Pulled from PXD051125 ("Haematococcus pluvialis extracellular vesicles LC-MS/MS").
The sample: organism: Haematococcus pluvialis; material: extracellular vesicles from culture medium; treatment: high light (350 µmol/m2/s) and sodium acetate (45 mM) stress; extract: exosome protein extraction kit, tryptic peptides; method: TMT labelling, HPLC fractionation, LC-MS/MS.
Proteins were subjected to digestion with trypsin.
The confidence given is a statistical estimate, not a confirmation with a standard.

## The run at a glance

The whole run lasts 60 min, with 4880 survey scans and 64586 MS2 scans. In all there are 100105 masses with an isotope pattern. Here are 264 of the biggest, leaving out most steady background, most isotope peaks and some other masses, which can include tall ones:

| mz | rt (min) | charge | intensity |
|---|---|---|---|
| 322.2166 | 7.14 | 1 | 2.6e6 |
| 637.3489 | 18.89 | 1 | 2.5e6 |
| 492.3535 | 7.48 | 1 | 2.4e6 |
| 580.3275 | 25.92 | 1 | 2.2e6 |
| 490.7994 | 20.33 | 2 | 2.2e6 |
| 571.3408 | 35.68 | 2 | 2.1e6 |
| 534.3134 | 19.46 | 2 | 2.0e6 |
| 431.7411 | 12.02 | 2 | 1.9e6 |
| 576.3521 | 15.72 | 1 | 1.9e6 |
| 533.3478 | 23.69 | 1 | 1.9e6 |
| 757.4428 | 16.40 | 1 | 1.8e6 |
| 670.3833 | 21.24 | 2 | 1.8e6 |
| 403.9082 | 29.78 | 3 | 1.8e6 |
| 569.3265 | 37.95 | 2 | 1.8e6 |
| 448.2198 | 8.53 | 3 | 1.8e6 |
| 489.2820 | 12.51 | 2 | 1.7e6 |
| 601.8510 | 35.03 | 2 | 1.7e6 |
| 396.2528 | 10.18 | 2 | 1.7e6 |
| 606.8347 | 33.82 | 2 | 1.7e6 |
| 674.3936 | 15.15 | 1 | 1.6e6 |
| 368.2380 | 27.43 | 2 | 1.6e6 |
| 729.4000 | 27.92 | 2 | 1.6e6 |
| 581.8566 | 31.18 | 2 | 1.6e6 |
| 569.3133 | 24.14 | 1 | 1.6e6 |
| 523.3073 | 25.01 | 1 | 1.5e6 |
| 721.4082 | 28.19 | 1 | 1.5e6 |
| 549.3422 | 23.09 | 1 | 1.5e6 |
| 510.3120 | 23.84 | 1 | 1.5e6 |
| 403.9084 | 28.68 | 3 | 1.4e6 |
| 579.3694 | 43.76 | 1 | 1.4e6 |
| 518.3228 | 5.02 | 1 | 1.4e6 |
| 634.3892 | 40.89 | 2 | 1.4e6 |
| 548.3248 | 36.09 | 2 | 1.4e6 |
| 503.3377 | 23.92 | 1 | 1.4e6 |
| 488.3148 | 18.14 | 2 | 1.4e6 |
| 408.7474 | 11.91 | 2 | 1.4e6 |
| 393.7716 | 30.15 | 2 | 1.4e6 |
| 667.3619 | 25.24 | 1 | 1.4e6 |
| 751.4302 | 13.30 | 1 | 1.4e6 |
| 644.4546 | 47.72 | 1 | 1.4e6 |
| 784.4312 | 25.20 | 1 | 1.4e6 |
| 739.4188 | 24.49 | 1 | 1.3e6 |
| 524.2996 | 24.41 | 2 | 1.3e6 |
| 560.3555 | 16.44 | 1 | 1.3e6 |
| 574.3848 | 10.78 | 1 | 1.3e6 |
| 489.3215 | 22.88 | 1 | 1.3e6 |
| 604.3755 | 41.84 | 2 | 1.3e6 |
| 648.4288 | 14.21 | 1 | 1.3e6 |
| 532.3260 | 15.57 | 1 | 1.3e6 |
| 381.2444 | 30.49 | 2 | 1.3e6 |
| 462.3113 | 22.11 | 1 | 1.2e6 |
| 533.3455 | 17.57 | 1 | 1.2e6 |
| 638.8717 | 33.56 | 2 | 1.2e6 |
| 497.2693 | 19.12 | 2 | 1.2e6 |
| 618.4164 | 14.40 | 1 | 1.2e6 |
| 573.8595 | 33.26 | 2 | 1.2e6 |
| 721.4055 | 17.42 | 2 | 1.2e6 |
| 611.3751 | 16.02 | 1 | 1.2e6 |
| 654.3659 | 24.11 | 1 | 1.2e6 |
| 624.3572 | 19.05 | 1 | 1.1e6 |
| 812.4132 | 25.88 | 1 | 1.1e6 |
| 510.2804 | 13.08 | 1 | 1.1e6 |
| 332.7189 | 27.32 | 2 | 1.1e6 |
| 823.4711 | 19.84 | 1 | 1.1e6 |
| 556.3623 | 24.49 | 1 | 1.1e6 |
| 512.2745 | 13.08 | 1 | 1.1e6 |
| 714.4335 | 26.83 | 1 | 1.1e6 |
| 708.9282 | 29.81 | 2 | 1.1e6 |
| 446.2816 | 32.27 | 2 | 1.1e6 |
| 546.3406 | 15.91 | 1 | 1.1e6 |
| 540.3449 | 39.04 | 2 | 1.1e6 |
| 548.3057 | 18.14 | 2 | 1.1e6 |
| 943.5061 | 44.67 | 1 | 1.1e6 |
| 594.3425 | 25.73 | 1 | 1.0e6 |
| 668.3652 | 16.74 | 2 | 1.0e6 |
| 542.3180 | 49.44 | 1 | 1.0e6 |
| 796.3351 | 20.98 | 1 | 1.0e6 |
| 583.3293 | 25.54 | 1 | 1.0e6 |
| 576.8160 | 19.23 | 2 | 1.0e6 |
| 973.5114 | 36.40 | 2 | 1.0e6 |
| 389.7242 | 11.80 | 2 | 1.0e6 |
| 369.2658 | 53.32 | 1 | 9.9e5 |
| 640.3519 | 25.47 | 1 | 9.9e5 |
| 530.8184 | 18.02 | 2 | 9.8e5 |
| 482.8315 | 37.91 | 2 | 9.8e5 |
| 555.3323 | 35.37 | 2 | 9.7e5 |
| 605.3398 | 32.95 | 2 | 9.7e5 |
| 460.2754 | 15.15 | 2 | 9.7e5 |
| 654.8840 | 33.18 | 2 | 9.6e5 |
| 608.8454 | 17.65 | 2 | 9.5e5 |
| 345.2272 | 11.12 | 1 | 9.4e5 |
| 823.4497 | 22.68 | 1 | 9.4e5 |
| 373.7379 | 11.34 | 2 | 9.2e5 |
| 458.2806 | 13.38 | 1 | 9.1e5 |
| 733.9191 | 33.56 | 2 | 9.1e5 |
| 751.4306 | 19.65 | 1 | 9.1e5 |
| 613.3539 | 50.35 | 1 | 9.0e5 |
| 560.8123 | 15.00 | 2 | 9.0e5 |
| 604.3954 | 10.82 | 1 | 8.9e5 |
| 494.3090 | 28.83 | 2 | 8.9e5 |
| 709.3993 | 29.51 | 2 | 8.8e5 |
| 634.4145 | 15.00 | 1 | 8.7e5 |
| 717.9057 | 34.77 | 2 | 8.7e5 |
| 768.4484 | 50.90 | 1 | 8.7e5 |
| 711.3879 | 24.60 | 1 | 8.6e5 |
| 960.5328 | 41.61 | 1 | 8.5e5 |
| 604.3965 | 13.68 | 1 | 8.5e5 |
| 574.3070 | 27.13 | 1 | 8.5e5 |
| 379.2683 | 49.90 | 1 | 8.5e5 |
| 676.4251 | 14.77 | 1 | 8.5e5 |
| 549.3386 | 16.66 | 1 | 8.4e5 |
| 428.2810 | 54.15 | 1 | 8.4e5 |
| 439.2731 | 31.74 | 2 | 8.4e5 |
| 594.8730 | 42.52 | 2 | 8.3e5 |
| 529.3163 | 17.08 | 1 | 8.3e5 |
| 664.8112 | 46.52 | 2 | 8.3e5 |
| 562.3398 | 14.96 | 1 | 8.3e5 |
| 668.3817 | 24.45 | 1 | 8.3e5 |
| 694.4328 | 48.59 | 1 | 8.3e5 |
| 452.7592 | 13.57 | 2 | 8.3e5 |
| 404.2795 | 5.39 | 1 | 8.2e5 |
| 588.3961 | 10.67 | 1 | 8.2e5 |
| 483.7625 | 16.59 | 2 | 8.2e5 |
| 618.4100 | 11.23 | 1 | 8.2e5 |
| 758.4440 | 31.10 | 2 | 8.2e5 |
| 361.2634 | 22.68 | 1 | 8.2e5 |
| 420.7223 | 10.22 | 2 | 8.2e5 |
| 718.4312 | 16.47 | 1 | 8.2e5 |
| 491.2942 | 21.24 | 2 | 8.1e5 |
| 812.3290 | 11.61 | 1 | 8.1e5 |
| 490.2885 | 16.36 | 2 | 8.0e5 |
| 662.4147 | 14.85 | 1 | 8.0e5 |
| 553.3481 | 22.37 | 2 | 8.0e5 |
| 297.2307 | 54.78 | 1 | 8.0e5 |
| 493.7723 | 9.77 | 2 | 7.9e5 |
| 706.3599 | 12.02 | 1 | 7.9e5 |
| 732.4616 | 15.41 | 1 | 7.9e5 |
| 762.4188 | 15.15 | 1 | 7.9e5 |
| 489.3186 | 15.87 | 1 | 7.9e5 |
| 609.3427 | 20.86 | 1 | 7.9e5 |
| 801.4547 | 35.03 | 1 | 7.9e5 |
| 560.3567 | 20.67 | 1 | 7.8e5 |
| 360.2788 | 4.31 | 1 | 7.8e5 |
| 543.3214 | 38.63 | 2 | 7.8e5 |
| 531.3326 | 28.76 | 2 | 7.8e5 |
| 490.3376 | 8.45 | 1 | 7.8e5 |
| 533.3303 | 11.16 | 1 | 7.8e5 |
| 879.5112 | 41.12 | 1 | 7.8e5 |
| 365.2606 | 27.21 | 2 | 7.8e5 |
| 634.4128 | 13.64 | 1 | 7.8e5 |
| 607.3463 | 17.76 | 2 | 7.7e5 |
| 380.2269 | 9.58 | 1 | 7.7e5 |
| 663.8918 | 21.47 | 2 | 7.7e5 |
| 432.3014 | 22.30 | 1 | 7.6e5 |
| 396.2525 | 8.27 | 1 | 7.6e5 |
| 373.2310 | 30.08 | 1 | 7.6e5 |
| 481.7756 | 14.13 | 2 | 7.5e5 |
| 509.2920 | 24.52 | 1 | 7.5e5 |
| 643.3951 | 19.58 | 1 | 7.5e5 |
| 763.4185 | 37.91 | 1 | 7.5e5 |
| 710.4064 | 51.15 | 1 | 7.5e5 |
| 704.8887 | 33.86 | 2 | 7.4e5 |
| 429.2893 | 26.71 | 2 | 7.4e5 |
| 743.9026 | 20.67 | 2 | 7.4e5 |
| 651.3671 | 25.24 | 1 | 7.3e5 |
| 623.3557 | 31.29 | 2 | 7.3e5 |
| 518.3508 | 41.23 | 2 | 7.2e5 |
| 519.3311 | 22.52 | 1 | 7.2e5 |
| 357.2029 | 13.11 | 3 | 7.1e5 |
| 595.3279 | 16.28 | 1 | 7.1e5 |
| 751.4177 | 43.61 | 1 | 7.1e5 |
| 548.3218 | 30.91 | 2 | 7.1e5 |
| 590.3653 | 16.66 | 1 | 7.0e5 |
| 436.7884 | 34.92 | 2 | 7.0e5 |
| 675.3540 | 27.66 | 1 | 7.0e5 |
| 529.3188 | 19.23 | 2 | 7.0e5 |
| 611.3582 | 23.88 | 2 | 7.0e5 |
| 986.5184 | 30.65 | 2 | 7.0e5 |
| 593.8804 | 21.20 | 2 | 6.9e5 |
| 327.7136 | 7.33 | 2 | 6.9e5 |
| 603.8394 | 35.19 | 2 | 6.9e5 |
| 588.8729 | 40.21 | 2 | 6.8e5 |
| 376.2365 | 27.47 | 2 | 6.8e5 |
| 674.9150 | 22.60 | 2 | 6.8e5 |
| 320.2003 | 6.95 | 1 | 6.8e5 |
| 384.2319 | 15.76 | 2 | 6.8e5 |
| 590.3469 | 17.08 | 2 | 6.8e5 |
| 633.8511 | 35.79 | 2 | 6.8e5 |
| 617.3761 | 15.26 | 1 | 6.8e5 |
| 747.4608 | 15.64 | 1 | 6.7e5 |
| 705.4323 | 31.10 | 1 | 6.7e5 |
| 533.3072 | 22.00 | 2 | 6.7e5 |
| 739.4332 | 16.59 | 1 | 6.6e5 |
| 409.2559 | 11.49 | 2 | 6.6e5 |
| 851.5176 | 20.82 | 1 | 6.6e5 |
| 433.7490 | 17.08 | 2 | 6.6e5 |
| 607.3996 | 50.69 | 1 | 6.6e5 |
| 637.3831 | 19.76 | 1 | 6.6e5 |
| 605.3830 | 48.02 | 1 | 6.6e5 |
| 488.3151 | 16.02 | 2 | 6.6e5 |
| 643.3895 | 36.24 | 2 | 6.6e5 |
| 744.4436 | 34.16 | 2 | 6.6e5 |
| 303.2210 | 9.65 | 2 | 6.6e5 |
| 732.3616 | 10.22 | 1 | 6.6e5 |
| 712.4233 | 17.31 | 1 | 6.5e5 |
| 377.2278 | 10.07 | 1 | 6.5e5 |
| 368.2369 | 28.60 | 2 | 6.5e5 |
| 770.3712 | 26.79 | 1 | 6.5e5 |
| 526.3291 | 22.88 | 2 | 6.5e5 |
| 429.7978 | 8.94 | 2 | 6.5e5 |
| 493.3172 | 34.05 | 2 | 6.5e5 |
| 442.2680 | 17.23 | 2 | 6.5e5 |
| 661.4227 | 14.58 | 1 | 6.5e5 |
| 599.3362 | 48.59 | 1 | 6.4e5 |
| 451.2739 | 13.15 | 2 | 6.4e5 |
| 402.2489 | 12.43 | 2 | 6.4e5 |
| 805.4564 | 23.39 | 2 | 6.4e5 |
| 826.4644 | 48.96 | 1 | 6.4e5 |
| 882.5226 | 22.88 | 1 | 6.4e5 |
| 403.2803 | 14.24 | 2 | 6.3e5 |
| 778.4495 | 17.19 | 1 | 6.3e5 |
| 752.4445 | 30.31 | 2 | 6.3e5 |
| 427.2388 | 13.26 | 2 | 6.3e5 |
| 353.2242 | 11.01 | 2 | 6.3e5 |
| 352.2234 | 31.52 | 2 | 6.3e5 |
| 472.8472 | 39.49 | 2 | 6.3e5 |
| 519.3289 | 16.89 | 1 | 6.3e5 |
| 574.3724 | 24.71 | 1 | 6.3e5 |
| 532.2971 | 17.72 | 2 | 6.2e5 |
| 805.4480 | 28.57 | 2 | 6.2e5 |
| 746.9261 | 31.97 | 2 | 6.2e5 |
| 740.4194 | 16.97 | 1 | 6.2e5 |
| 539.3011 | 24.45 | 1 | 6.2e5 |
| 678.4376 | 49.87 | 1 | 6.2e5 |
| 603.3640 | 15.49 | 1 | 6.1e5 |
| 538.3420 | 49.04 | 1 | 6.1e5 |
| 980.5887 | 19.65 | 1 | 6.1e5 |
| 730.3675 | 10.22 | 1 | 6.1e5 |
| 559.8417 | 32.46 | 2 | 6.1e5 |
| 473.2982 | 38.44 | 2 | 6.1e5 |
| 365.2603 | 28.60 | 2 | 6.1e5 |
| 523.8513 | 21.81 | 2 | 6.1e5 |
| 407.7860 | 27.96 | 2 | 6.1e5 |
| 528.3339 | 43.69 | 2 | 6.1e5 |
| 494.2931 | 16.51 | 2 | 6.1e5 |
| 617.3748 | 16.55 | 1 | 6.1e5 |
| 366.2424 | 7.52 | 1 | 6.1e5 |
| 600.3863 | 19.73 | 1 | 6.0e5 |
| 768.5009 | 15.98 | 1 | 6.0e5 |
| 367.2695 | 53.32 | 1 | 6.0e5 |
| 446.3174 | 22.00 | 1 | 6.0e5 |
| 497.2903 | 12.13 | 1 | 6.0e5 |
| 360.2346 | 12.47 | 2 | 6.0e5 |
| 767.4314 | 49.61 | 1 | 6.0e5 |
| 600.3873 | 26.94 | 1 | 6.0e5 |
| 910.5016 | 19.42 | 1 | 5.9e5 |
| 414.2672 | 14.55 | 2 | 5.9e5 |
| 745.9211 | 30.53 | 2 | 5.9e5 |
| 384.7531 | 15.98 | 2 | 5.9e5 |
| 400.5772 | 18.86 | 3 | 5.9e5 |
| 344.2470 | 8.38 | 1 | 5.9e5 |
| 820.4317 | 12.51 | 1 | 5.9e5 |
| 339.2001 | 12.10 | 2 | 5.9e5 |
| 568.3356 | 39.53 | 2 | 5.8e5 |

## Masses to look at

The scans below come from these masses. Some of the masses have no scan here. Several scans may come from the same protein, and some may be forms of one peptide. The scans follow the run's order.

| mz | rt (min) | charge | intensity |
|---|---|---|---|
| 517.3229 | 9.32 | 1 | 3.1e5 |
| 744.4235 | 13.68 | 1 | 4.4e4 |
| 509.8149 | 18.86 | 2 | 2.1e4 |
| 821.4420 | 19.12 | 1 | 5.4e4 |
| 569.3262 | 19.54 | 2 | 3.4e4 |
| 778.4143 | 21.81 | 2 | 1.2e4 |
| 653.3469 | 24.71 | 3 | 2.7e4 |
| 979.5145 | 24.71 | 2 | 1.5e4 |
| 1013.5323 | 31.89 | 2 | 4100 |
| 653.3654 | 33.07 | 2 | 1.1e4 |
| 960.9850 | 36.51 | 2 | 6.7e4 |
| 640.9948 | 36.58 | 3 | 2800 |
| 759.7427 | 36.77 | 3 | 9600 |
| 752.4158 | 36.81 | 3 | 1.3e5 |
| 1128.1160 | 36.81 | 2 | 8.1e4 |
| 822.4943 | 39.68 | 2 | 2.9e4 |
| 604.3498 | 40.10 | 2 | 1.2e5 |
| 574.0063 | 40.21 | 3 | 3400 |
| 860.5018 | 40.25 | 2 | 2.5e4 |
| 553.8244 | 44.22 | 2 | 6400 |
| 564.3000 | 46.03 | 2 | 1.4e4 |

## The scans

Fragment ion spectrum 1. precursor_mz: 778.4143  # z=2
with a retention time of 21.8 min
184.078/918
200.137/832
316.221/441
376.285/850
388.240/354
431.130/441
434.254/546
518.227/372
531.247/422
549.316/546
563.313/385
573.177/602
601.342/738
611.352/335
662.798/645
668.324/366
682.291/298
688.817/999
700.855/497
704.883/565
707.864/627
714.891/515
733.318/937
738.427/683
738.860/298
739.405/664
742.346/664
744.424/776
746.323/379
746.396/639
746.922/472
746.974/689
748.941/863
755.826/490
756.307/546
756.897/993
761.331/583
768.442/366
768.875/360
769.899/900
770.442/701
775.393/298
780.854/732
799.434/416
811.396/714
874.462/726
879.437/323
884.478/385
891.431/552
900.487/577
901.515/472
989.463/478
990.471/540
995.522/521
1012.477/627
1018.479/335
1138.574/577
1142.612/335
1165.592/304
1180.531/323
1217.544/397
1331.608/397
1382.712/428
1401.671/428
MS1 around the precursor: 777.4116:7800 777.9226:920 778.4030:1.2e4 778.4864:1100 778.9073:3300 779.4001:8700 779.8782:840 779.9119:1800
Proposed peptides: no peptide assigned

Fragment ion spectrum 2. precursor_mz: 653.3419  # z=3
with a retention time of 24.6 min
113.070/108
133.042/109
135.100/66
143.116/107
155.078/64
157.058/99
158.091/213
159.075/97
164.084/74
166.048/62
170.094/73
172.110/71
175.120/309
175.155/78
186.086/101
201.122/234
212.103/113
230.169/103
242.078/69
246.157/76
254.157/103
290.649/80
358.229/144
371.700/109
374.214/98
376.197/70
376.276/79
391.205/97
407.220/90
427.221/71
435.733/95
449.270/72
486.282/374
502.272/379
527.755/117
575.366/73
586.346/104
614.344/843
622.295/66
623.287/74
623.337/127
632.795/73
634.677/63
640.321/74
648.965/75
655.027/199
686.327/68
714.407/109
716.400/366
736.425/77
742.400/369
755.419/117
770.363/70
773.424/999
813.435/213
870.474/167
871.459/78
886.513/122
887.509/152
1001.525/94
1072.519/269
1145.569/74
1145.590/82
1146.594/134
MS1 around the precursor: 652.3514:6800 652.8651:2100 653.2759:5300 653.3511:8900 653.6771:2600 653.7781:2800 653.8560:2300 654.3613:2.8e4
Proposed peptides:
1. (+229.16)-QQQQAGSDLGTLQGAAR, 0.99
Source protein: Uncharacterized protein (HaLaN_25044, A0A6A0A242, Haematococcus lacustris)
Interpreted peaks: {"175.120": "y1", "246.157": "y2", "374.214": "y4", "502.272": "y5", "716.400": "y7", "773.424": "y8", "886.513": "y9", "1001.525": "y10", "1145.590": "y12", "358.229": "b1", "486.282": "b2", "614.344": "b3", "742.400": "b4", "813.435": "b5", "870.474": "b6", "1072.519": "b8", "158.091": "y1-NH3", "755.419": "y8-H2O", "586.346": "a3", "714.407": "a4", "159.075": "internal GT", "186.086": "internal QG", "230.169": "whole tag"}

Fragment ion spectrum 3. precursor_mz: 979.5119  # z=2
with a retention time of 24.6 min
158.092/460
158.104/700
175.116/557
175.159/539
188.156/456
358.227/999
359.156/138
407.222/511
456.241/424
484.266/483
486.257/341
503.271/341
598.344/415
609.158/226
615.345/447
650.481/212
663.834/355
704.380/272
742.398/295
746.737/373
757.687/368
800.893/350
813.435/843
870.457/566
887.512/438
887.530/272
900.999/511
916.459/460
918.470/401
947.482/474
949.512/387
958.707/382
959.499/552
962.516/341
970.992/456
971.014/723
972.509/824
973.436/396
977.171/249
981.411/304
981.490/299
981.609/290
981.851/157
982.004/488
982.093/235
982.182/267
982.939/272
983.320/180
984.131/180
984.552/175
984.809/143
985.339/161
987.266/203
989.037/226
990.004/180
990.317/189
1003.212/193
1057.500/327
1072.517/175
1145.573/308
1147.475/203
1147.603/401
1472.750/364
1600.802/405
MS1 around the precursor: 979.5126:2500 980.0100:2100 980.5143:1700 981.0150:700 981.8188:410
The same neutral mass as scan 2, at another charge and at about the same time. Recurring here: that scan's b1, b4, b5, b6, b8, y1 and y12.
Proposed peptides:
1. (+229.16)-QQQQAGSDLGTLQGAAR, 0.99
Source protein: Uncharacterized protein (HaLaN_25044, A0A6A0A242, Haematococcus lacustris)
Interpreted peaks: {"175.116": "y1", "615.345": "y6", "1145.573": "y12", "1472.750": "y15", "1600.802": "y16", "800.893": "y16(2+)", "358.227": "b1", "742.398": "b4", "813.435": "b5", "870.457": "b6", "1072.517": "b8", "158.092": "y1-NH3", "663.834": "y14-H2O(2+)", "971.014": "parent-NH3(2+)"}

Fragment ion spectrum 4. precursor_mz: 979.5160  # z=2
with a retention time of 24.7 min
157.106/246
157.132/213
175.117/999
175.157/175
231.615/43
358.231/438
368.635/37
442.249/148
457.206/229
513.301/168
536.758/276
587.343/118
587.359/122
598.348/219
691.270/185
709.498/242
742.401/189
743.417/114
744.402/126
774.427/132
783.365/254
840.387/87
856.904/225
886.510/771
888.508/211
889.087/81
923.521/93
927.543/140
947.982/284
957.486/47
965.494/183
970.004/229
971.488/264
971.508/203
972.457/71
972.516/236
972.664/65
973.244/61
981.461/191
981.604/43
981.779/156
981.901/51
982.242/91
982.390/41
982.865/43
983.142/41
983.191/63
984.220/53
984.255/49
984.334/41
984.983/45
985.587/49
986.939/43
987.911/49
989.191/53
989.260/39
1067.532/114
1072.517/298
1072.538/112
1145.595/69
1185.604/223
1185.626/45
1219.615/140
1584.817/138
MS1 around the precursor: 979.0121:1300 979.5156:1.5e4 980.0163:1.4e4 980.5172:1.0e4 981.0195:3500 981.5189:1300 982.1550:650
The same precursor as scan 3 and at about the same time. Shared peaks include that scan's b1, b4, b8, y1 and y12.
Proposed peptides:
1. (+229.16)-QQQQAGSDLGTLQGAAR, 0.99
Source protein: Uncharacterized protein (HaLaN_25044, A0A6A0A242, Haematococcus lacustris)
Interpreted peaks: {"175.117": "y1", "886.510": "y9", "1145.595": "y12", "358.231": "b1", "742.401": "b4", "957.486": "b7", "1072.517": "b8", "1185.604": "b9", "1584.817": "b13"}

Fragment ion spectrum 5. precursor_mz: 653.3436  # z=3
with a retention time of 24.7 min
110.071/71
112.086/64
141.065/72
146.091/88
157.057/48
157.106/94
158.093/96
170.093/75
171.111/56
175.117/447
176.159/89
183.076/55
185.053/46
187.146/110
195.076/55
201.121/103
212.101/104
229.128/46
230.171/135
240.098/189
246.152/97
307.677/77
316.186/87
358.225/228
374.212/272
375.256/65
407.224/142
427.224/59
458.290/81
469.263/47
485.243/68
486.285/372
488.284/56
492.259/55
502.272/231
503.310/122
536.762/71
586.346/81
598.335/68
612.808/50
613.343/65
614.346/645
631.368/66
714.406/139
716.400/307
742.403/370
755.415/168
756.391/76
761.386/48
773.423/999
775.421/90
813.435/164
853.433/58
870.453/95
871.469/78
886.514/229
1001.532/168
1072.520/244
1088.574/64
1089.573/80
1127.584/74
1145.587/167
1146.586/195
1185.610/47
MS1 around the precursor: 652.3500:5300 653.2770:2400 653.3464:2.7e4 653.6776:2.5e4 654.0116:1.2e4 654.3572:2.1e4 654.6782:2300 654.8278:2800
Same neutral mass as scan 3, at another charge and at about the same time. The peaks in common include that scan's b1, b4, b5, b6, b8, y1 and y12.
Proposed peptides:
1. (+229.16)-QQQQAGSDLGTLQGAAR, 0.99
Source protein: Uncharacterized protein (HaLaN_25044, A0A6A0A242, Haematococcus lacustris)
Interpreted peaks: {"175.117": "y1", "246.152": "y2", "374.212": "y4", "502.272": "y5", "716.400": "y7", "773.423": "y8", "886.514": "y9", "1001.532": "y10", "1088.574": "y11", "1145.587": "y12", "358.225": "b1", "486.285": "b2", "614.346": "b3", "742.403": "b4", "813.435": "b5", "870.453": "b6", "1072.520": "b8", "1185.610": "b9", "158.093": "y1-NH3", "229.128": "y2-NH3", "485.243": "y5-NH3", "598.335": "y6-NH3", "755.415": "y8-H2O", "756.391": "y8-NH3", "492.259": "y10-H2O(2+)", "1127.584": "y12-H2O", "469.263": "b2-NH3", "853.433": "b6-NH3", "458.290": "a2", "586.346": "a3", "714.406": "a4", "171.111": "internal LG", "112.086": "immonium R-NH3", "230.171": "whole tag", "1089.573": "y11 M+1", "1146.586": "y12 M+1"}

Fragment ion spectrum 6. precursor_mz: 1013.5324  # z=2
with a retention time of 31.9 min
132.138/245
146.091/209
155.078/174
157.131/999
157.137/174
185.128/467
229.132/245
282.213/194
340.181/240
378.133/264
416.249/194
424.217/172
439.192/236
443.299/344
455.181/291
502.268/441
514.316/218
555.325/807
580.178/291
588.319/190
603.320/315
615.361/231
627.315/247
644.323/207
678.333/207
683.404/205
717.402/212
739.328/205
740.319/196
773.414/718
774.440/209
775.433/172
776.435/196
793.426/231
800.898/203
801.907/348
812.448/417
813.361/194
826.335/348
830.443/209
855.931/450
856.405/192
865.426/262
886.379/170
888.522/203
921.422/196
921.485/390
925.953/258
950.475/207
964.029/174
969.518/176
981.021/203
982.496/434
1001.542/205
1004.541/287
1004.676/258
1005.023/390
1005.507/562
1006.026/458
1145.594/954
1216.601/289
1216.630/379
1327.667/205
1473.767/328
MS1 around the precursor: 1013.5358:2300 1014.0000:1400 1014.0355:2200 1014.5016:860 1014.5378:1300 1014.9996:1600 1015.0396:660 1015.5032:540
Against scan 5, this peptide measures about 68.04 Da heavier. Shared peaks include that scan's y5, y8, y10 and y12.
Proposed peptides:
1. ALLQQQQAGSDLGTLQGAAR, 0.75
Source protein: Uncharacterized protein (HaLaN_25044, A0A6A0A242, Haematococcus lacustris), if the peptide is right
Interpreted peaks: {"502.268": "y5", "615.361": "y6", "773.414": "y8", "1001.542": "y10", "1145.594": "y12", "1216.630": "y13", "800.898": "y16(2+)", "921.485": "y18(2+)", "185.128": "b2", "229.132": "y2-NH3", "1327.667": "y14-NH3", "855.931": "y17-H2O(2+)", "856.405": "y17-NH3(2+)", "969.518": "y19-NH3(2+)", "793.426": "b7-NH3", "157.131": "a2", "1004.541": "parent-H2O(2+)", "1005.023": "parent-NH3(2+)"}

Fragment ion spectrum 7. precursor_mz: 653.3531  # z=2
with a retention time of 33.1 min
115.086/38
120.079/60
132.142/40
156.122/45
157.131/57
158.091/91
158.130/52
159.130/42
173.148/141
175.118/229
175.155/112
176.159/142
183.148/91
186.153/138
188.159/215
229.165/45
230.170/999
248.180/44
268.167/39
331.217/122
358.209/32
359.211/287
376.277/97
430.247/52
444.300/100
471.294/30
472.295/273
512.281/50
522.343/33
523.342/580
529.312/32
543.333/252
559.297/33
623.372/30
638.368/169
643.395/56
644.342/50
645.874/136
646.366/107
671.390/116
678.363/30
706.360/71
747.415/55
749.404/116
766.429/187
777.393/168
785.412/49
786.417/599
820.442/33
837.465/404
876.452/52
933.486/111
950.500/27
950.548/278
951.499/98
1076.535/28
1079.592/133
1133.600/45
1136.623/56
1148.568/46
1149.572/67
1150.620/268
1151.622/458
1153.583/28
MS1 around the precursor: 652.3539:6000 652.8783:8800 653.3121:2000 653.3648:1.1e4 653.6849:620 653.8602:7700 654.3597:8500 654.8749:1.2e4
Proposed peptides:
1. (+229.16)-AEEFAPLGSR, 0.70
Source protein: Ubiquitin-like 1-activating enzyme E1A (HaLaN_29446, A0A6A0ACT8, Haematococcus lacustris), if the peptide is right
Interpreted peaks: {"175.118": "y1", "529.312": "y5", "747.415": "y7", "876.452": "y8", "430.247": "b2", "559.297": "b3", "706.360": "b4", "777.393": "b5", "158.091": "y1-NH3", "512.281": "y5-NH3", "678.363": "a4", "749.404": "a5", "644.342": "parent-H2O(2+)", "120.079": "immonium F", "230.170": "whole tag"}

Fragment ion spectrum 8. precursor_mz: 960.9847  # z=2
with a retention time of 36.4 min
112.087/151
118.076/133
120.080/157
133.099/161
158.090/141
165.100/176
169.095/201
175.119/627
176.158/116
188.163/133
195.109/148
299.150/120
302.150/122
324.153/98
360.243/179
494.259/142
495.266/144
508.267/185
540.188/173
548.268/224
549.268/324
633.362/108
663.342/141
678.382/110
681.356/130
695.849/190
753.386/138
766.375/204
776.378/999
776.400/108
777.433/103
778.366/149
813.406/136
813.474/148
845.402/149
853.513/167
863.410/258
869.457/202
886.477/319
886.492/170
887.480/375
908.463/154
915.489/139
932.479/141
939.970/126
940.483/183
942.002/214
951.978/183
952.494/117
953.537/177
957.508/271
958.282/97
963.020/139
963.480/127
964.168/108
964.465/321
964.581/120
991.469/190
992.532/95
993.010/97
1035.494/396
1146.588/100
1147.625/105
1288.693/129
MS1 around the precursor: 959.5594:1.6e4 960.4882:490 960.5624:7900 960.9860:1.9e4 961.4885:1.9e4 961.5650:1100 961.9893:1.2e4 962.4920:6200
Proposed peptides:
1. (+229.16)-ASC(+57.02)IDSTAPPEAVFAR, 0.90
Source protein: rRNA 2'-O-methyltransferase fibrillarin (HaLaN_04892, A0A699Z2U3, Haematococcus lacustris)
Interpreted peaks: {"175.119": "y1", "886.477": "y8", "957.508": "y9", "548.268": "b3", "776.378": "b5", "863.410": "b6", "964.465": "b7", "1035.494": "b8", "158.090": "y1-NH3", "869.457": "y8-NH3", "940.483": "y9-NH3", "845.402": "b6-H2O", "360.243": "a2", "951.978": "parent-H2O(2+)", "324.153": "internal PPE", "494.259": "internal PPEAV", "112.087": "immonium R-NH3", "120.080": "immonium F"}

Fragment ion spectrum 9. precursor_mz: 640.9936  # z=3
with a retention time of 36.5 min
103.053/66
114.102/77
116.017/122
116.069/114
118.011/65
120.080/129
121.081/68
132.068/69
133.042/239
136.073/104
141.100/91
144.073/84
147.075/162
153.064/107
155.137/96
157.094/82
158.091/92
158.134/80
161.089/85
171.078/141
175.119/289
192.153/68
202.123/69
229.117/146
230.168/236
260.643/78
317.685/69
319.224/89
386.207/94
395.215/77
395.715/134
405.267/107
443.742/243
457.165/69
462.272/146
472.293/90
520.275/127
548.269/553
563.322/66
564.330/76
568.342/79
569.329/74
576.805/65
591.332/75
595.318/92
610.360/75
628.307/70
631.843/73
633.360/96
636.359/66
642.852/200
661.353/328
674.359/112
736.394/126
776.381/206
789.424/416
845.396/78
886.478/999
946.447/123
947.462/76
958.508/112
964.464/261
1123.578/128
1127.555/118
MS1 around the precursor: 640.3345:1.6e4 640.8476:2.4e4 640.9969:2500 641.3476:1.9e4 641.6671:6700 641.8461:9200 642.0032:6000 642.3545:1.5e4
The same neutral mass as scan 8, in a different charge state and at about the same time. The peaks in common include scan 8's b3, b5, b7, y1 and y8.
Proposed peptides:
1. (+229.16)-ASC(+57.02)IDSTAPPEAVFAR, 0.99
Source protein: rRNA 2'-O-methyltransferase fibrillarin (HaLaN_04892, A0A699Z2U3, Haematococcus lacustris)
Interpreted peaks: {"175.119": "y1", "789.424": "y7", "395.215": "y7(2+)", "886.478": "y8", "443.742": "y8(2+)", "548.269": "b3", "661.353": "b4", "776.381": "b5", "964.464": "b7", "158.091": "y1-NH3", "674.359": "y6-H2O", "386.207": "y7-H2O(2+)", "845.396": "b6-H2O", "946.447": "b7-H2O", "520.275": "a3", "633.360": "a4", "229.117": "internal ID", "120.080": "immonium F", "133.042": "immonium C(cam)", "230.168": "whole tag"}

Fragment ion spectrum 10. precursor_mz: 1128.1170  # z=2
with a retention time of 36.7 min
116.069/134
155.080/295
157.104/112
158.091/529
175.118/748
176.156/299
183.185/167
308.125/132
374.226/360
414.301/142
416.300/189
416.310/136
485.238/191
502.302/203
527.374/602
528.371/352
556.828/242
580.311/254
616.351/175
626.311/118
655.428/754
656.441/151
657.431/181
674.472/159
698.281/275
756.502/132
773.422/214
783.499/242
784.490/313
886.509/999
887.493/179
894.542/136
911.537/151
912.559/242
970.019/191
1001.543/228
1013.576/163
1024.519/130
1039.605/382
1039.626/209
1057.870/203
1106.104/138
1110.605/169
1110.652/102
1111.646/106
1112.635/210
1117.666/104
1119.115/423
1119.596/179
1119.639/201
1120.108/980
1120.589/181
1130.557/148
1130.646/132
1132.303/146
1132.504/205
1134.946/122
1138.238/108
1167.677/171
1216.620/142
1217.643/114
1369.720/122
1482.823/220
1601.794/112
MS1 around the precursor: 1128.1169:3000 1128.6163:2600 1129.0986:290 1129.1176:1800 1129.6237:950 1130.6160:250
Compared with scan 4, the neutral mass is about 297.20 Da heavier. Shared peaks include scan 4's y1 and y9. Shifted by that mass: scan 4's b1 to 655.428 (b4 here), b4 to 1039.605 (b7 here), b8 to 1369.720 (b11 here), b9 to 1482.823 (b12 here).
Proposed peptides:
1. (+229.16)-ALLQQQQAGSDLGTLQGAAR, 0.99
Source protein: Uncharacterized protein (HaLaN_25044, A0A6A0A242, Haematococcus lacustris)
Interpreted peaks: {"175.118": "y1", "773.422": "y8", "886.509": "y9", "1001.543": "y10", "1216.620": "y13", "527.374": "b3", "655.428": "b4", "783.499": "b5", "911.537": "b6", "1039.605": "b7", "1110.652": "b8", "1167.677": "b9", "1369.720": "b11", "1482.823": "b12", "158.091": "y1-NH3", "485.238": "y5-NH3", "894.542": "b6-NH3", "1119.115": "parent-H2O(2+)", "1119.596": "parent-NH3(2+)", "1111.646": "b8 M+1"}

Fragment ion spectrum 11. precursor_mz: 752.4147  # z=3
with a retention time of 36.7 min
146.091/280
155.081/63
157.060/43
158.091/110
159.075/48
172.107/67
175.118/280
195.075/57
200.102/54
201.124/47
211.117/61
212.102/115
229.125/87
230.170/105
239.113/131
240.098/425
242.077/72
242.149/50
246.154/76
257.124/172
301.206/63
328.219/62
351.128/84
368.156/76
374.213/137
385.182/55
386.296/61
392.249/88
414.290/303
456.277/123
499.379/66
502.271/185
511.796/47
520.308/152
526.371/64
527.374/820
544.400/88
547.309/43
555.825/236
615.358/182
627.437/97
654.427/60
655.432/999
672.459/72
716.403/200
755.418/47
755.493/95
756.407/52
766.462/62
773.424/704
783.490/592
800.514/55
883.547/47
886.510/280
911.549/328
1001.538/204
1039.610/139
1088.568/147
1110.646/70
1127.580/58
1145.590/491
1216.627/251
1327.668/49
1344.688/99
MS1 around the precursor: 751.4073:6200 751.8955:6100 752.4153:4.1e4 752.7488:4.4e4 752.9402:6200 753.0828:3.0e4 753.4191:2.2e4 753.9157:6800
The same neutral mass as scan 10, at another charge and at about the same time. Recurring here: that scan's b6, b7, b8, y1, y8, y9, y10 and y13.
Proposed peptides:
1. (+229.16)-ALLQQQQAGSDLGTLQGAAR, 0.99
Source protein: Uncharacterized protein (HaLaN_25044, A0A6A0A242, Haematococcus lacustris)
Interpreted peaks: {"175.118": "y1", "246.154": "y2", "374.213": "y4", "502.271": "y5", "615.358": "y6", "716.403": "y7", "773.424": "y8", "886.510": "y9", "1001.538": "y10", "1088.568": "y11", "1145.590": "y12", "1216.627": "y13", "1344.688": "y14", "301.206": "b1", "414.290": "b2", "527.374": "b3", "655.432": "b4", "783.490": "b5", "911.549": "b6", "1039.610": "b7", "1110.646": "b8", "158.091": "y1-NH3", "755.418": "y8-H2O", "1127.580": "y12-H2O", "1327.668": "y14-NH3", "766.462": "b5-NH3", "386.296": "a2", "499.379": "a3", "627.437": "a4", "755.493": "a5", "159.075": "internal GT", "172.107": "internal QA-CO", "200.102": "internal QA", "242.149": "internal LQ", "257.124": "internal QQ", "385.182": "internal QQQ", "230.170": "whole tag"}

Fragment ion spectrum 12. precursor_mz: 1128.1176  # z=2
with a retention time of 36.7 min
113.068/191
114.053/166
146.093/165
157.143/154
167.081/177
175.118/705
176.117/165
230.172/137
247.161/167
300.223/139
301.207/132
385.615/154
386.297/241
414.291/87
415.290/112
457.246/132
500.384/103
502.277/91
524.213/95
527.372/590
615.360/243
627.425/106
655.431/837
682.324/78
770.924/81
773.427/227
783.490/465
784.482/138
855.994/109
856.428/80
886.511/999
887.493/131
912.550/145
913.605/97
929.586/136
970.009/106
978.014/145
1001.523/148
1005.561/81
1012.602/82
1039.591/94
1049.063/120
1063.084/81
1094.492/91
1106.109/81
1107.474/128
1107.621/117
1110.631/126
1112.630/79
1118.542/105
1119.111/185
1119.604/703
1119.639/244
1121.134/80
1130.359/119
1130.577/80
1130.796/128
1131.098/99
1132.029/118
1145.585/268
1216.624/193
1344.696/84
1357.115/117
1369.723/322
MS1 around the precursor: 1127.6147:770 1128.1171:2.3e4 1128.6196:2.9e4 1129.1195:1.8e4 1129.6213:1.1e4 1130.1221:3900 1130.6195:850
Same precursor as scan 10 and at about the same time. The peaks in common include that scan's b7, b8, b11, y1, y8, y9, y10 and y13.
Proposed peptides:
1. (+229.16)-ALLQQQQAGSDLGTLQGAAR, 0.99
Source protein: Uncharacterized protein (HaLaN_25044, A0A6A0A242, Haematococcus lacustris)
Interpreted peaks: {"175.118": "y1", "502.277": "y5", "615.360": "y6", "773.427": "y8", "886.511": "y9", "1001.523": "y10", "1145.585": "y12", "1216.624": "y13", "1344.696": "y14", "978.014": "y19(2+)", "301.207": "b1", "414.291": "b2", "527.372": "b3", "655.431": "b4", "783.490": "b5", "1039.591": "b7", "1110.631": "b8", "1369.723": "b11", "856.428": "y17-NH3(2+)", "386.297": "a2", "1119.111": "parent-H2O(2+)", "1119.604": "parent-NH3(2+)", "230.172": "whole tag"}

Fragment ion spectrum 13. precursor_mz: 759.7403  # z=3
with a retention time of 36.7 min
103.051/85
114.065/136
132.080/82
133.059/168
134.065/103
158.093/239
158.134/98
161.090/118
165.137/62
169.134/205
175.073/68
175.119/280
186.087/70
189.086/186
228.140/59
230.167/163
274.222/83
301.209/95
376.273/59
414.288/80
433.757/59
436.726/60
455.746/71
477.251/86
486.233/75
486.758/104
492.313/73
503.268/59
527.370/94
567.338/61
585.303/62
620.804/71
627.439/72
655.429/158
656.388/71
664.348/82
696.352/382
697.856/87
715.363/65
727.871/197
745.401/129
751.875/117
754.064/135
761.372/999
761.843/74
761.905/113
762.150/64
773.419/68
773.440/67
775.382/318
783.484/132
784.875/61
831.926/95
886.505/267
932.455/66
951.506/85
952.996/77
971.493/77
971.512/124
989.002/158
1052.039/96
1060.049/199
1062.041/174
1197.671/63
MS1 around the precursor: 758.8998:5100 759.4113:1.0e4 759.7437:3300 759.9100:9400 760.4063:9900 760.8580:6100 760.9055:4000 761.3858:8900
Proposed peptides:
1. (+229.16)-ALLQQQQAGSDLGTLQGAAR, carrying a sodium ion in place of a proton (+21.982 Da) at an undetermined site, 0.40
Source protein: Uncharacterized protein (HaLaN_25044, A0A6A0A242, Haematococcus lacustris), if the peptide is right
Interpreted peaks: {"175.119": "y1", "773.419": "y8", "886.505": "y9", "932.455": "y18(2+)", "989.002": "y19(2+)", "301.209": "b1", "414.288": "b2", "527.370": "b3", "655.429": "b4", "783.484": "b5", "158.093": "y1-NH3", "754.064": "parent-NH3(3+)", "230.167": "whole tag"}

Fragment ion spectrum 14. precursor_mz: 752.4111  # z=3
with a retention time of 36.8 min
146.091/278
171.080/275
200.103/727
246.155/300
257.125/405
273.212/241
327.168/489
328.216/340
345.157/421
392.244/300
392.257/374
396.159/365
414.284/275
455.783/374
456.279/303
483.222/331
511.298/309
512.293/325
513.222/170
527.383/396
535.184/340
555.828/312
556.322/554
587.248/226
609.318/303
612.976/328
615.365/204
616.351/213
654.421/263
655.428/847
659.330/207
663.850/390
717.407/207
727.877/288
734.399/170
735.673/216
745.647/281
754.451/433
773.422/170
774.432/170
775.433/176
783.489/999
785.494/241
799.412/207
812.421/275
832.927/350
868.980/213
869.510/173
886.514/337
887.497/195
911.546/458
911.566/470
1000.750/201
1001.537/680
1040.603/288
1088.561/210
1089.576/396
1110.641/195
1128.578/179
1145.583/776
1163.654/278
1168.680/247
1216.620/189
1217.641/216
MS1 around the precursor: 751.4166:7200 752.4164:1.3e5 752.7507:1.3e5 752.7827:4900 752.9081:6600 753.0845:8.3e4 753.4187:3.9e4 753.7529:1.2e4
Same neutral mass as scan 10, at another charge and at about the same time. Recurring here: that scan's b4, b5, b6, b8, y8, y9, y10 and y13.
Proposed peptides:
1. (+229.16)-ALLQQQQAGSDLGTLQGAAR, 0.99
Source protein: Uncharacterized protein (HaLaN_25044, A0A6A0A242, Haematococcus lacustris)
Interpreted peaks: {"246.155": "y2", "773.422": "y8", "886.514": "y9", "1001.537": "y10", "1088.561": "y11", "1145.583": "y12", "1216.620": "y13", "414.284": "b2", "655.428": "b4", "783.489": "b5", "911.546": "b6", "1110.641": "b8", "273.212": "a1", "200.103": "internal GAA", "257.125": "internal QAG", "774.432": "y8 M+1"}

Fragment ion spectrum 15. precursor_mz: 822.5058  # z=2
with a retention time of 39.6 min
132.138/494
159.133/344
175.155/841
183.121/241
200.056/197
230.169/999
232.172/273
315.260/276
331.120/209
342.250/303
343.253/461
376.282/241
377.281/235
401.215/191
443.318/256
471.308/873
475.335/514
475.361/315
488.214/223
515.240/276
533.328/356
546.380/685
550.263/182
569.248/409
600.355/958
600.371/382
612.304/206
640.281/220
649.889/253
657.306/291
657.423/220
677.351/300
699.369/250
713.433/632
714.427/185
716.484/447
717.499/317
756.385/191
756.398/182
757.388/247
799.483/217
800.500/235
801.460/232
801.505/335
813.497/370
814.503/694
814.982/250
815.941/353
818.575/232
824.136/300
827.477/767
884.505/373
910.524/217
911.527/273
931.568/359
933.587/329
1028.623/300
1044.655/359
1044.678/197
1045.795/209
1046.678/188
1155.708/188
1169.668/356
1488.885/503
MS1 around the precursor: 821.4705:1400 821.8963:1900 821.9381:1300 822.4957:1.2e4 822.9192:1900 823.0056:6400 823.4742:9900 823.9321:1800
Proposed peptides:
1. (+229.16)-LQELNTAVAVK(+229.16), 0.99
Source protein: Ubiquitin-like 1-activating enzyme E1A (HaLaN_29446, A0A6A0ACT8, Haematococcus lacustris)
Interpreted peaks: {"376.282": "y1", "475.335": "y2", "546.380": "y3", "716.484": "y5", "931.568": "y7", "1044.655": "y8", "343.253": "b1", "471.308": "b2", "600.355": "b3", "713.433": "b4", "827.477": "b5", "1169.668": "b9", "800.500": "y6-NH3", "1155.708": "y9-H2O", "910.524": "b6-H2O", "315.260": "a1", "443.318": "a2", "799.483": "a5", "813.497": "parent-H2O(2+)", "230.169": "whole tag"}

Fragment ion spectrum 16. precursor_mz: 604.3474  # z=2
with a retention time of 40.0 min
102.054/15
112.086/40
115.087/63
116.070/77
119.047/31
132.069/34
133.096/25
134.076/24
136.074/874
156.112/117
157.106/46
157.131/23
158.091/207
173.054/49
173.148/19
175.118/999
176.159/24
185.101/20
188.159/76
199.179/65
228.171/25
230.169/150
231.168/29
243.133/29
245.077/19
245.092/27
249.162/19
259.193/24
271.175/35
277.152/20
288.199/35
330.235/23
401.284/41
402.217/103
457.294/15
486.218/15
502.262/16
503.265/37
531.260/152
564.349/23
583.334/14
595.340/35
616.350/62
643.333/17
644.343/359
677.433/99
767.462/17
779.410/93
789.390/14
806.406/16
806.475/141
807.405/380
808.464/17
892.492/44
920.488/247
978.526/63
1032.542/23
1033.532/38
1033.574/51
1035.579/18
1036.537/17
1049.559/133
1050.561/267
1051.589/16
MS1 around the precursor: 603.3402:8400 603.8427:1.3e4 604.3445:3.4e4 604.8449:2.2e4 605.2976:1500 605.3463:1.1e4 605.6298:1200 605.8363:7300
Proposed peptides:
1. (+229.16)-GDELYLIR, 0.99
Source protein: Cyclic nucleotide-binding domain-containing protein (HaLaN_10145, A0A699YV66, Haematococcus lacustris)
Interpreted peaks: {"175.118": "y1", "288.199": "y2", "401.284": "y3", "564.349": "y4", "677.433": "y5", "806.475": "y6", "402.217": "b2", "531.260": "b3", "644.343": "b4", "807.405": "b5", "920.488": "b6", "1033.574": "b7", "157.106": "y1-H2O", "158.091": "y1-NH3", "271.175": "y2-NH3", "789.390": "b5-H2O", "259.193": "a1", "503.265": "a3", "616.350": "a4", "779.410": "a5", "892.492": "a6", "595.340": "parent-H2O(2+)", "243.133": "internal EL", "245.077": "internal DE", "277.152": "internal LY", "102.054": "immonium E", "112.086": "immonium R-NH3", "136.074": "immonium Y", "230.169": "whole tag"}

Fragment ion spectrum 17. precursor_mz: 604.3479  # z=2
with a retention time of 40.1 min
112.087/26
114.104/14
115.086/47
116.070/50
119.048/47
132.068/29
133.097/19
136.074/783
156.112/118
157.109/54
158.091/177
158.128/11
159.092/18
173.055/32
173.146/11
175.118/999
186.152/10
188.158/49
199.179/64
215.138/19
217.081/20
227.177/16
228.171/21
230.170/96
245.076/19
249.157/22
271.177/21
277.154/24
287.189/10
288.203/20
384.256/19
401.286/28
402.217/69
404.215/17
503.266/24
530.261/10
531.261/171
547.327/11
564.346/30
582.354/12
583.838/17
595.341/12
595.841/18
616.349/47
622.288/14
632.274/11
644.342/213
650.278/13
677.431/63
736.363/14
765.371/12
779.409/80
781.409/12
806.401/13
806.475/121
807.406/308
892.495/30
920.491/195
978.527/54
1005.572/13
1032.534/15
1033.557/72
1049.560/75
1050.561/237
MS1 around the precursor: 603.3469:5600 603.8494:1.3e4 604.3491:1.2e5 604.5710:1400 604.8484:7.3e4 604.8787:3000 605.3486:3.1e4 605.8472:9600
Same precursor as scan 16 and at about the same time. Shared peaks include scan 16's b5, b6, y1, y2, y3, y4, y5 and y6.
Proposed peptides:
1. (+229.16)-GDELYLIR, 0.99
Source protein: Cyclic nucleotide-binding domain-containing protein (HaLaN_10145, A0A699YV66, Haematococcus lacustris)
Interpreted peaks: {"175.118": "y1", "288.203": "y2", "401.286": "y3", "564.346": "y4", "677.431": "y5", "806.475": "y6", "287.189": "b1", "402.217": "b2", "531.261": "b3", "644.342": "b4", "807.406": "b5", "920.491": "b6", "157.109": "y1-H2O", "158.091": "y1-NH3", "271.177": "y2-NH3", "384.256": "y3-NH3", "547.327": "y4-NH3", "503.266": "a3", "616.349": "a4", "779.409": "a5", "892.495": "a6", "595.341": "parent-H2O(2+)", "217.081": "internal DE-CO", "245.076": "internal DE", "249.157": "internal LY-CO", "277.154": "internal LY", "112.087": "immonium R-NH3", "136.074": "immonium Y", "230.170": "whole tag", "595.841": "parent-H2O(2+) M+1"}

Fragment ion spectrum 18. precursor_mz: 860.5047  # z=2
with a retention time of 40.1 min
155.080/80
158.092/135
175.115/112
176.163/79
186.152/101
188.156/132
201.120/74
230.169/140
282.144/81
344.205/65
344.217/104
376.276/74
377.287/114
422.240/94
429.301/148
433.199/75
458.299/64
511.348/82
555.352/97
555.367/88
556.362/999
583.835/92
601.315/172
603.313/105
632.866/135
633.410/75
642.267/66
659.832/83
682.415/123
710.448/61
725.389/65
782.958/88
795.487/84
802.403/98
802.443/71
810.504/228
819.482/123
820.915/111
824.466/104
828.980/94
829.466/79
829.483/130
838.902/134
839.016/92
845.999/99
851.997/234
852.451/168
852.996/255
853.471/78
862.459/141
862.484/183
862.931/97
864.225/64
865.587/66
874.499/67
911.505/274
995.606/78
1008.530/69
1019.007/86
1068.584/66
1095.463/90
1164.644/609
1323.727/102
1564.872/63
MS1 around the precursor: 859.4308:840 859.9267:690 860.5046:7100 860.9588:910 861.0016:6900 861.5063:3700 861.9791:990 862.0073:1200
Proposed peptides:
1. (+229.16)-NLVPGVSVYGEK(+229.16), 0.99
Source protein: rRNA 2'-O-methyltransferase fibrillarin (HaLaN_04892, A0A699Z2U3, Haematococcus lacustris)
Interpreted peaks: {"376.276": "y1", "725.389": "y4", "824.466": "y5", "911.505": "y6", "1164.644": "y9", "344.217": "b1", "556.362": "b3", "710.448": "b5", "995.606": "b8", "429.301": "a2", "851.997": "parent-NH3(2+)", "603.313": "internal PGVSVY", "230.169": "whole tag"}

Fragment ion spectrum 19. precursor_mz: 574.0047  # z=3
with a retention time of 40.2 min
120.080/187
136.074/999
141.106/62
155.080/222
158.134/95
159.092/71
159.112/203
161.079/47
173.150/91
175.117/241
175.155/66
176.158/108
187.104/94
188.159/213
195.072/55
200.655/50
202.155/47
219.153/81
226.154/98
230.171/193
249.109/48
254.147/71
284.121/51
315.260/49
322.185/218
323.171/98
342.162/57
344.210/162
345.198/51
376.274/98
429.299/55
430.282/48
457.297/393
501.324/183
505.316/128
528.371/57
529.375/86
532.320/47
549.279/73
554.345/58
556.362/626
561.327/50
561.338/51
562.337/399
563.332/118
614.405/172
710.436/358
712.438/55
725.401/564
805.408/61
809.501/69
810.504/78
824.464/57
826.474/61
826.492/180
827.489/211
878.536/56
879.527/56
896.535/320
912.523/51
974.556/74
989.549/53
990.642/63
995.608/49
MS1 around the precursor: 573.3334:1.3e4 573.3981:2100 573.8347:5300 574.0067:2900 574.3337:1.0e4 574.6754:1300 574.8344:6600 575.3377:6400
The same neutral mass as scan 18, in a different charge state and at about the same time. Recurring here: that scan's b1, b3, b5, b8, y1, y4 and y5.
Proposed peptides:
1. (+229.16)-NLVPGVSVYGEK(+229.16), 0.99
Source protein: rRNA 2'-O-methyltransferase fibrillarin (HaLaN_04892, A0A699Z2U3, Haematococcus lacustris)
Interpreted peaks: {"376.274": "y1", "505.316": "y2", "562.337": "y3", "725.401": "y4", "824.464": "y5", "344.210": "b1", "457.297": "b2", "556.362": "b3", "710.436": "b5", "809.501": "b6", "896.535": "b7", "995.608": "b8", "429.299": "a2", "528.371": "a3", "155.080": "internal PG", "254.147": "internal VPG", "136.074": "immonium Y", "230.171": "whole tag"}

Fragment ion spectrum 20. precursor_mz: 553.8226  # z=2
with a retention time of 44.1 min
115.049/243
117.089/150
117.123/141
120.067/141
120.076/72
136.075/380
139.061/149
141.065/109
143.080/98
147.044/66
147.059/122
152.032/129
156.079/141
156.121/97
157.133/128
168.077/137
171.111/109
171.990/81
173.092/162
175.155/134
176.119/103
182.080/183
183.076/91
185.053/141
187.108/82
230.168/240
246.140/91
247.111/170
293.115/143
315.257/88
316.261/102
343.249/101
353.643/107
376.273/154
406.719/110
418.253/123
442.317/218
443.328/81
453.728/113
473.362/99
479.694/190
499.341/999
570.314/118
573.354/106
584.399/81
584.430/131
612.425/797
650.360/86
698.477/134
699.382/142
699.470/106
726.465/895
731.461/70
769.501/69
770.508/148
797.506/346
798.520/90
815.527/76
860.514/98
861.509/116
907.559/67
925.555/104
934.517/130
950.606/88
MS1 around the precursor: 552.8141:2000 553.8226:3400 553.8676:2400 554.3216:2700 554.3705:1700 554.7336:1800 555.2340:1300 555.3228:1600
Proposed peptides:
1. (+229.16)-IVGLNAQY, 0.99
Source protein: rRNA 2'-O-methyltransferase fibrillarin (HaLaN_04892, A0A699Z2U3, Haematococcus lacustris)
Interpreted peaks: {"182.080": "y1", "343.249": "b1", "442.317": "b2", "499.341": "b3", "612.425": "b4", "726.465": "b5", "797.506": "b6", "925.555": "b7", "293.115": "y2-NH3", "907.559": "b7-H2O", "315.257": "a1", "584.430": "a4", "171.111": "internal GL", "136.075": "immonium Y", "230.168": "whole tag"}

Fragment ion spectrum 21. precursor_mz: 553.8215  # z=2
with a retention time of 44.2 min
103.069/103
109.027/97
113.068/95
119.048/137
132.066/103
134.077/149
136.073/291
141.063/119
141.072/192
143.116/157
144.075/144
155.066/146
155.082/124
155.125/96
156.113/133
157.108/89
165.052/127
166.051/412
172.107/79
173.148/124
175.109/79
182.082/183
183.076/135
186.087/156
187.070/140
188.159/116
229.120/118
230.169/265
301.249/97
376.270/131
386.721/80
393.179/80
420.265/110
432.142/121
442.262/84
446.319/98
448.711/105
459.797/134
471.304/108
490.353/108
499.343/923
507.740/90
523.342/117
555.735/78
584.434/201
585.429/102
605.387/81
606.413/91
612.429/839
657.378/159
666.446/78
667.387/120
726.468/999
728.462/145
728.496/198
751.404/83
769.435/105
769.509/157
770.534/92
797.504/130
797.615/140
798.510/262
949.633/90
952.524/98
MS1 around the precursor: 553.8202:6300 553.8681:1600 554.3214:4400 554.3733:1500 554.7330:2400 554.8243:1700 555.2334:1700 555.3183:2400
The same precursor as scan 20 and at about the same time. The peaks in common include scan 20's b3, b4, b5, b6 and y1.
Proposed peptides:
1. (+229.16)-IVGLNAQY, 0.95
Source protein: rRNA 2'-O-methyltransferase fibrillarin (HaLaN_04892, A0A699Z2U3, Haematococcus lacustris)
Interpreted peaks: {"182.082": "y1", "499.343": "b3", "612.429": "b4", "726.468": "b5", "797.504": "b6", "584.434": "a4", "769.509": "a6", "136.073": "immonium Y", "230.169": "whole tag"}

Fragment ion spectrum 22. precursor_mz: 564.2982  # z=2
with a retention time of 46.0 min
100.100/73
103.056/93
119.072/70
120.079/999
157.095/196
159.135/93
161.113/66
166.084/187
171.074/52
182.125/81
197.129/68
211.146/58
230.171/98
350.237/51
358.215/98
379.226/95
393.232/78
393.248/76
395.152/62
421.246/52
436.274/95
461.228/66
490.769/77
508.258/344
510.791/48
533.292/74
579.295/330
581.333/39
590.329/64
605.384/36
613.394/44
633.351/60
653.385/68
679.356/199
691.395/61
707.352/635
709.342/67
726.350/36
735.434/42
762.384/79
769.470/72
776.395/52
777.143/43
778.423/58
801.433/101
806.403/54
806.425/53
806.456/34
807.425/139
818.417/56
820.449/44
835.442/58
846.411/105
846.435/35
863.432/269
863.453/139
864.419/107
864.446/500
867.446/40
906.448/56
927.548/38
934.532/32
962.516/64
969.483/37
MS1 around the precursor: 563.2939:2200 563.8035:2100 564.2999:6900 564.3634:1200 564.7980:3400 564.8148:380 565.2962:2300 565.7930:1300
Proposed peptides:
1. (+229.16)-YDAQVGVF, 0.99
Source protein: Ubiquitin-like 1-activating enzyme E1A (HaLaN_29446, A0A6A0ACT8, Haematococcus lacustris)
Interpreted peaks: {"166.084": "y1", "421.246": "y4", "393.232": "b1", "508.258": "b2", "579.295": "b3", "707.352": "b4", "806.425": "b5", "863.453": "b6", "962.516": "b7", "846.411": "b6-NH3", "679.356": "a4", "778.423": "a5", "157.095": "internal VG", "120.079": "immonium F", "230.171": "whole tag"}

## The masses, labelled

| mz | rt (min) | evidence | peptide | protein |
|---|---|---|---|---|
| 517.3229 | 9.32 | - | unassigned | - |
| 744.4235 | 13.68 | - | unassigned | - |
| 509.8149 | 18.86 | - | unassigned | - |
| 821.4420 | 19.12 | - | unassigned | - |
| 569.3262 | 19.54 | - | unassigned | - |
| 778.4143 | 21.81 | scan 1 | unassigned | - |
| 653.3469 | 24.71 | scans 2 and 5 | (+229.16)-QQQQAGSDLGTLQGAAR | Uncharacterized protein (A0A6A0A242) |
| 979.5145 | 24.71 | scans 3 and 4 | (+229.16)-QQQQAGSDLGTLQGAAR | Uncharacterized protein (A0A6A0A242) |
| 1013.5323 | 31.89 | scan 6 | ALLQQQQAGSDLGTLQGAAR (uncertain) | Uncharacterized protein (A0A6A0A242), if the peptide is right |
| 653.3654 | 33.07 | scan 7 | (+229.16)-AEEFAPLGSR (uncertain) | Ubiquitin-like 1-activating enzyme E1A (A0A6A0ACT8), if the peptide is right |
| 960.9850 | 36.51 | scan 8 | (+229.16)-ASC(+57.02)IDSTAPPEAVFAR | rRNA 2'-O-methyltransferase fibrillarin (A0A699Z2U3) |
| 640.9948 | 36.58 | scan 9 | (+229.16)-ASC(+57.02)IDSTAPPEAVFAR | rRNA 2'-O-methyltransferase fibrillarin (A0A699Z2U3) |
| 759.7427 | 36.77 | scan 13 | (+229.16)-ALLQQQQAGSDLGTLQGAAR with a sodium ion in place of a proton (+21.982 Da) (unlocalised) (only a guess) | Uncharacterized protein (A0A6A0A242), if the peptide is right |
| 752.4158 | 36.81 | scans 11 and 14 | (+229.16)-ALLQQQQAGSDLGTLQGAAR | Uncharacterized protein (A0A6A0A242) |
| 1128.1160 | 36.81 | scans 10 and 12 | (+229.16)-ALLQQQQAGSDLGTLQGAAR | Uncharacterized protein (A0A6A0A242) |
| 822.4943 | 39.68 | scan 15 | (+229.16)-LQELNTAVAVK(+229.16) | Ubiquitin-like 1-activating enzyme E1A (A0A6A0ACT8) |
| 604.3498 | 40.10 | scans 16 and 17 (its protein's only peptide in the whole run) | (+229.16)-GDELYLIR | Cyclic nucleotide-binding domain-containing protein (A0A699YV66) (rests on one peptide) |
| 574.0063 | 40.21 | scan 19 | (+229.16)-NLVPGVSVYGEK(+229.16) | rRNA 2'-O-methyltransferase fibrillarin (A0A699Z2U3) |
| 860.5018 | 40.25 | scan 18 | (+229.16)-NLVPGVSVYGEK(+229.16) | rRNA 2'-O-methyltransferase fibrillarin (A0A699Z2U3) |
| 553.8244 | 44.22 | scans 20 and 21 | (+229.16)-IVGLNAQY | rRNA 2'-O-methyltransferase fibrillarin (A0A699Z2U3) |
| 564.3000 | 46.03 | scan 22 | (+229.16)-YDAQVGVF | Ubiquitin-like 1-activating enzyme E1A (A0A6A0ACT8) |

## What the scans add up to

- Scans 2, 3, 4, 5, 10, 11, 12 and 14: 2 peptides of Uncharacterized protein (HaLaN_25044, A0A6A0A242, Haematococcus lacustris). These scans cover residues 105-124 of its 498 residues. Scans 6 and 13 may belong here too.
- Scans 8, 9, 18, 19, 20 and 21: 3 peptides of rRNA 2'-O-methyltransferase fibrillarin (HaLaN_04892, A0A699Z2U3, Haematococcus lacustris). These scans cover residues 76-87, 145-152 and 166-181 of its 221 residues.
- Scans 15 and 22: 2 peptides of Ubiquitin-like 1-activating enzyme E1A (HaLaN_29446, A0A6A0ACT8, Haematococcus lacustris). These scans cover residues 145-155 and 461-468 of its 539 residues. Scan 7 may belong here too.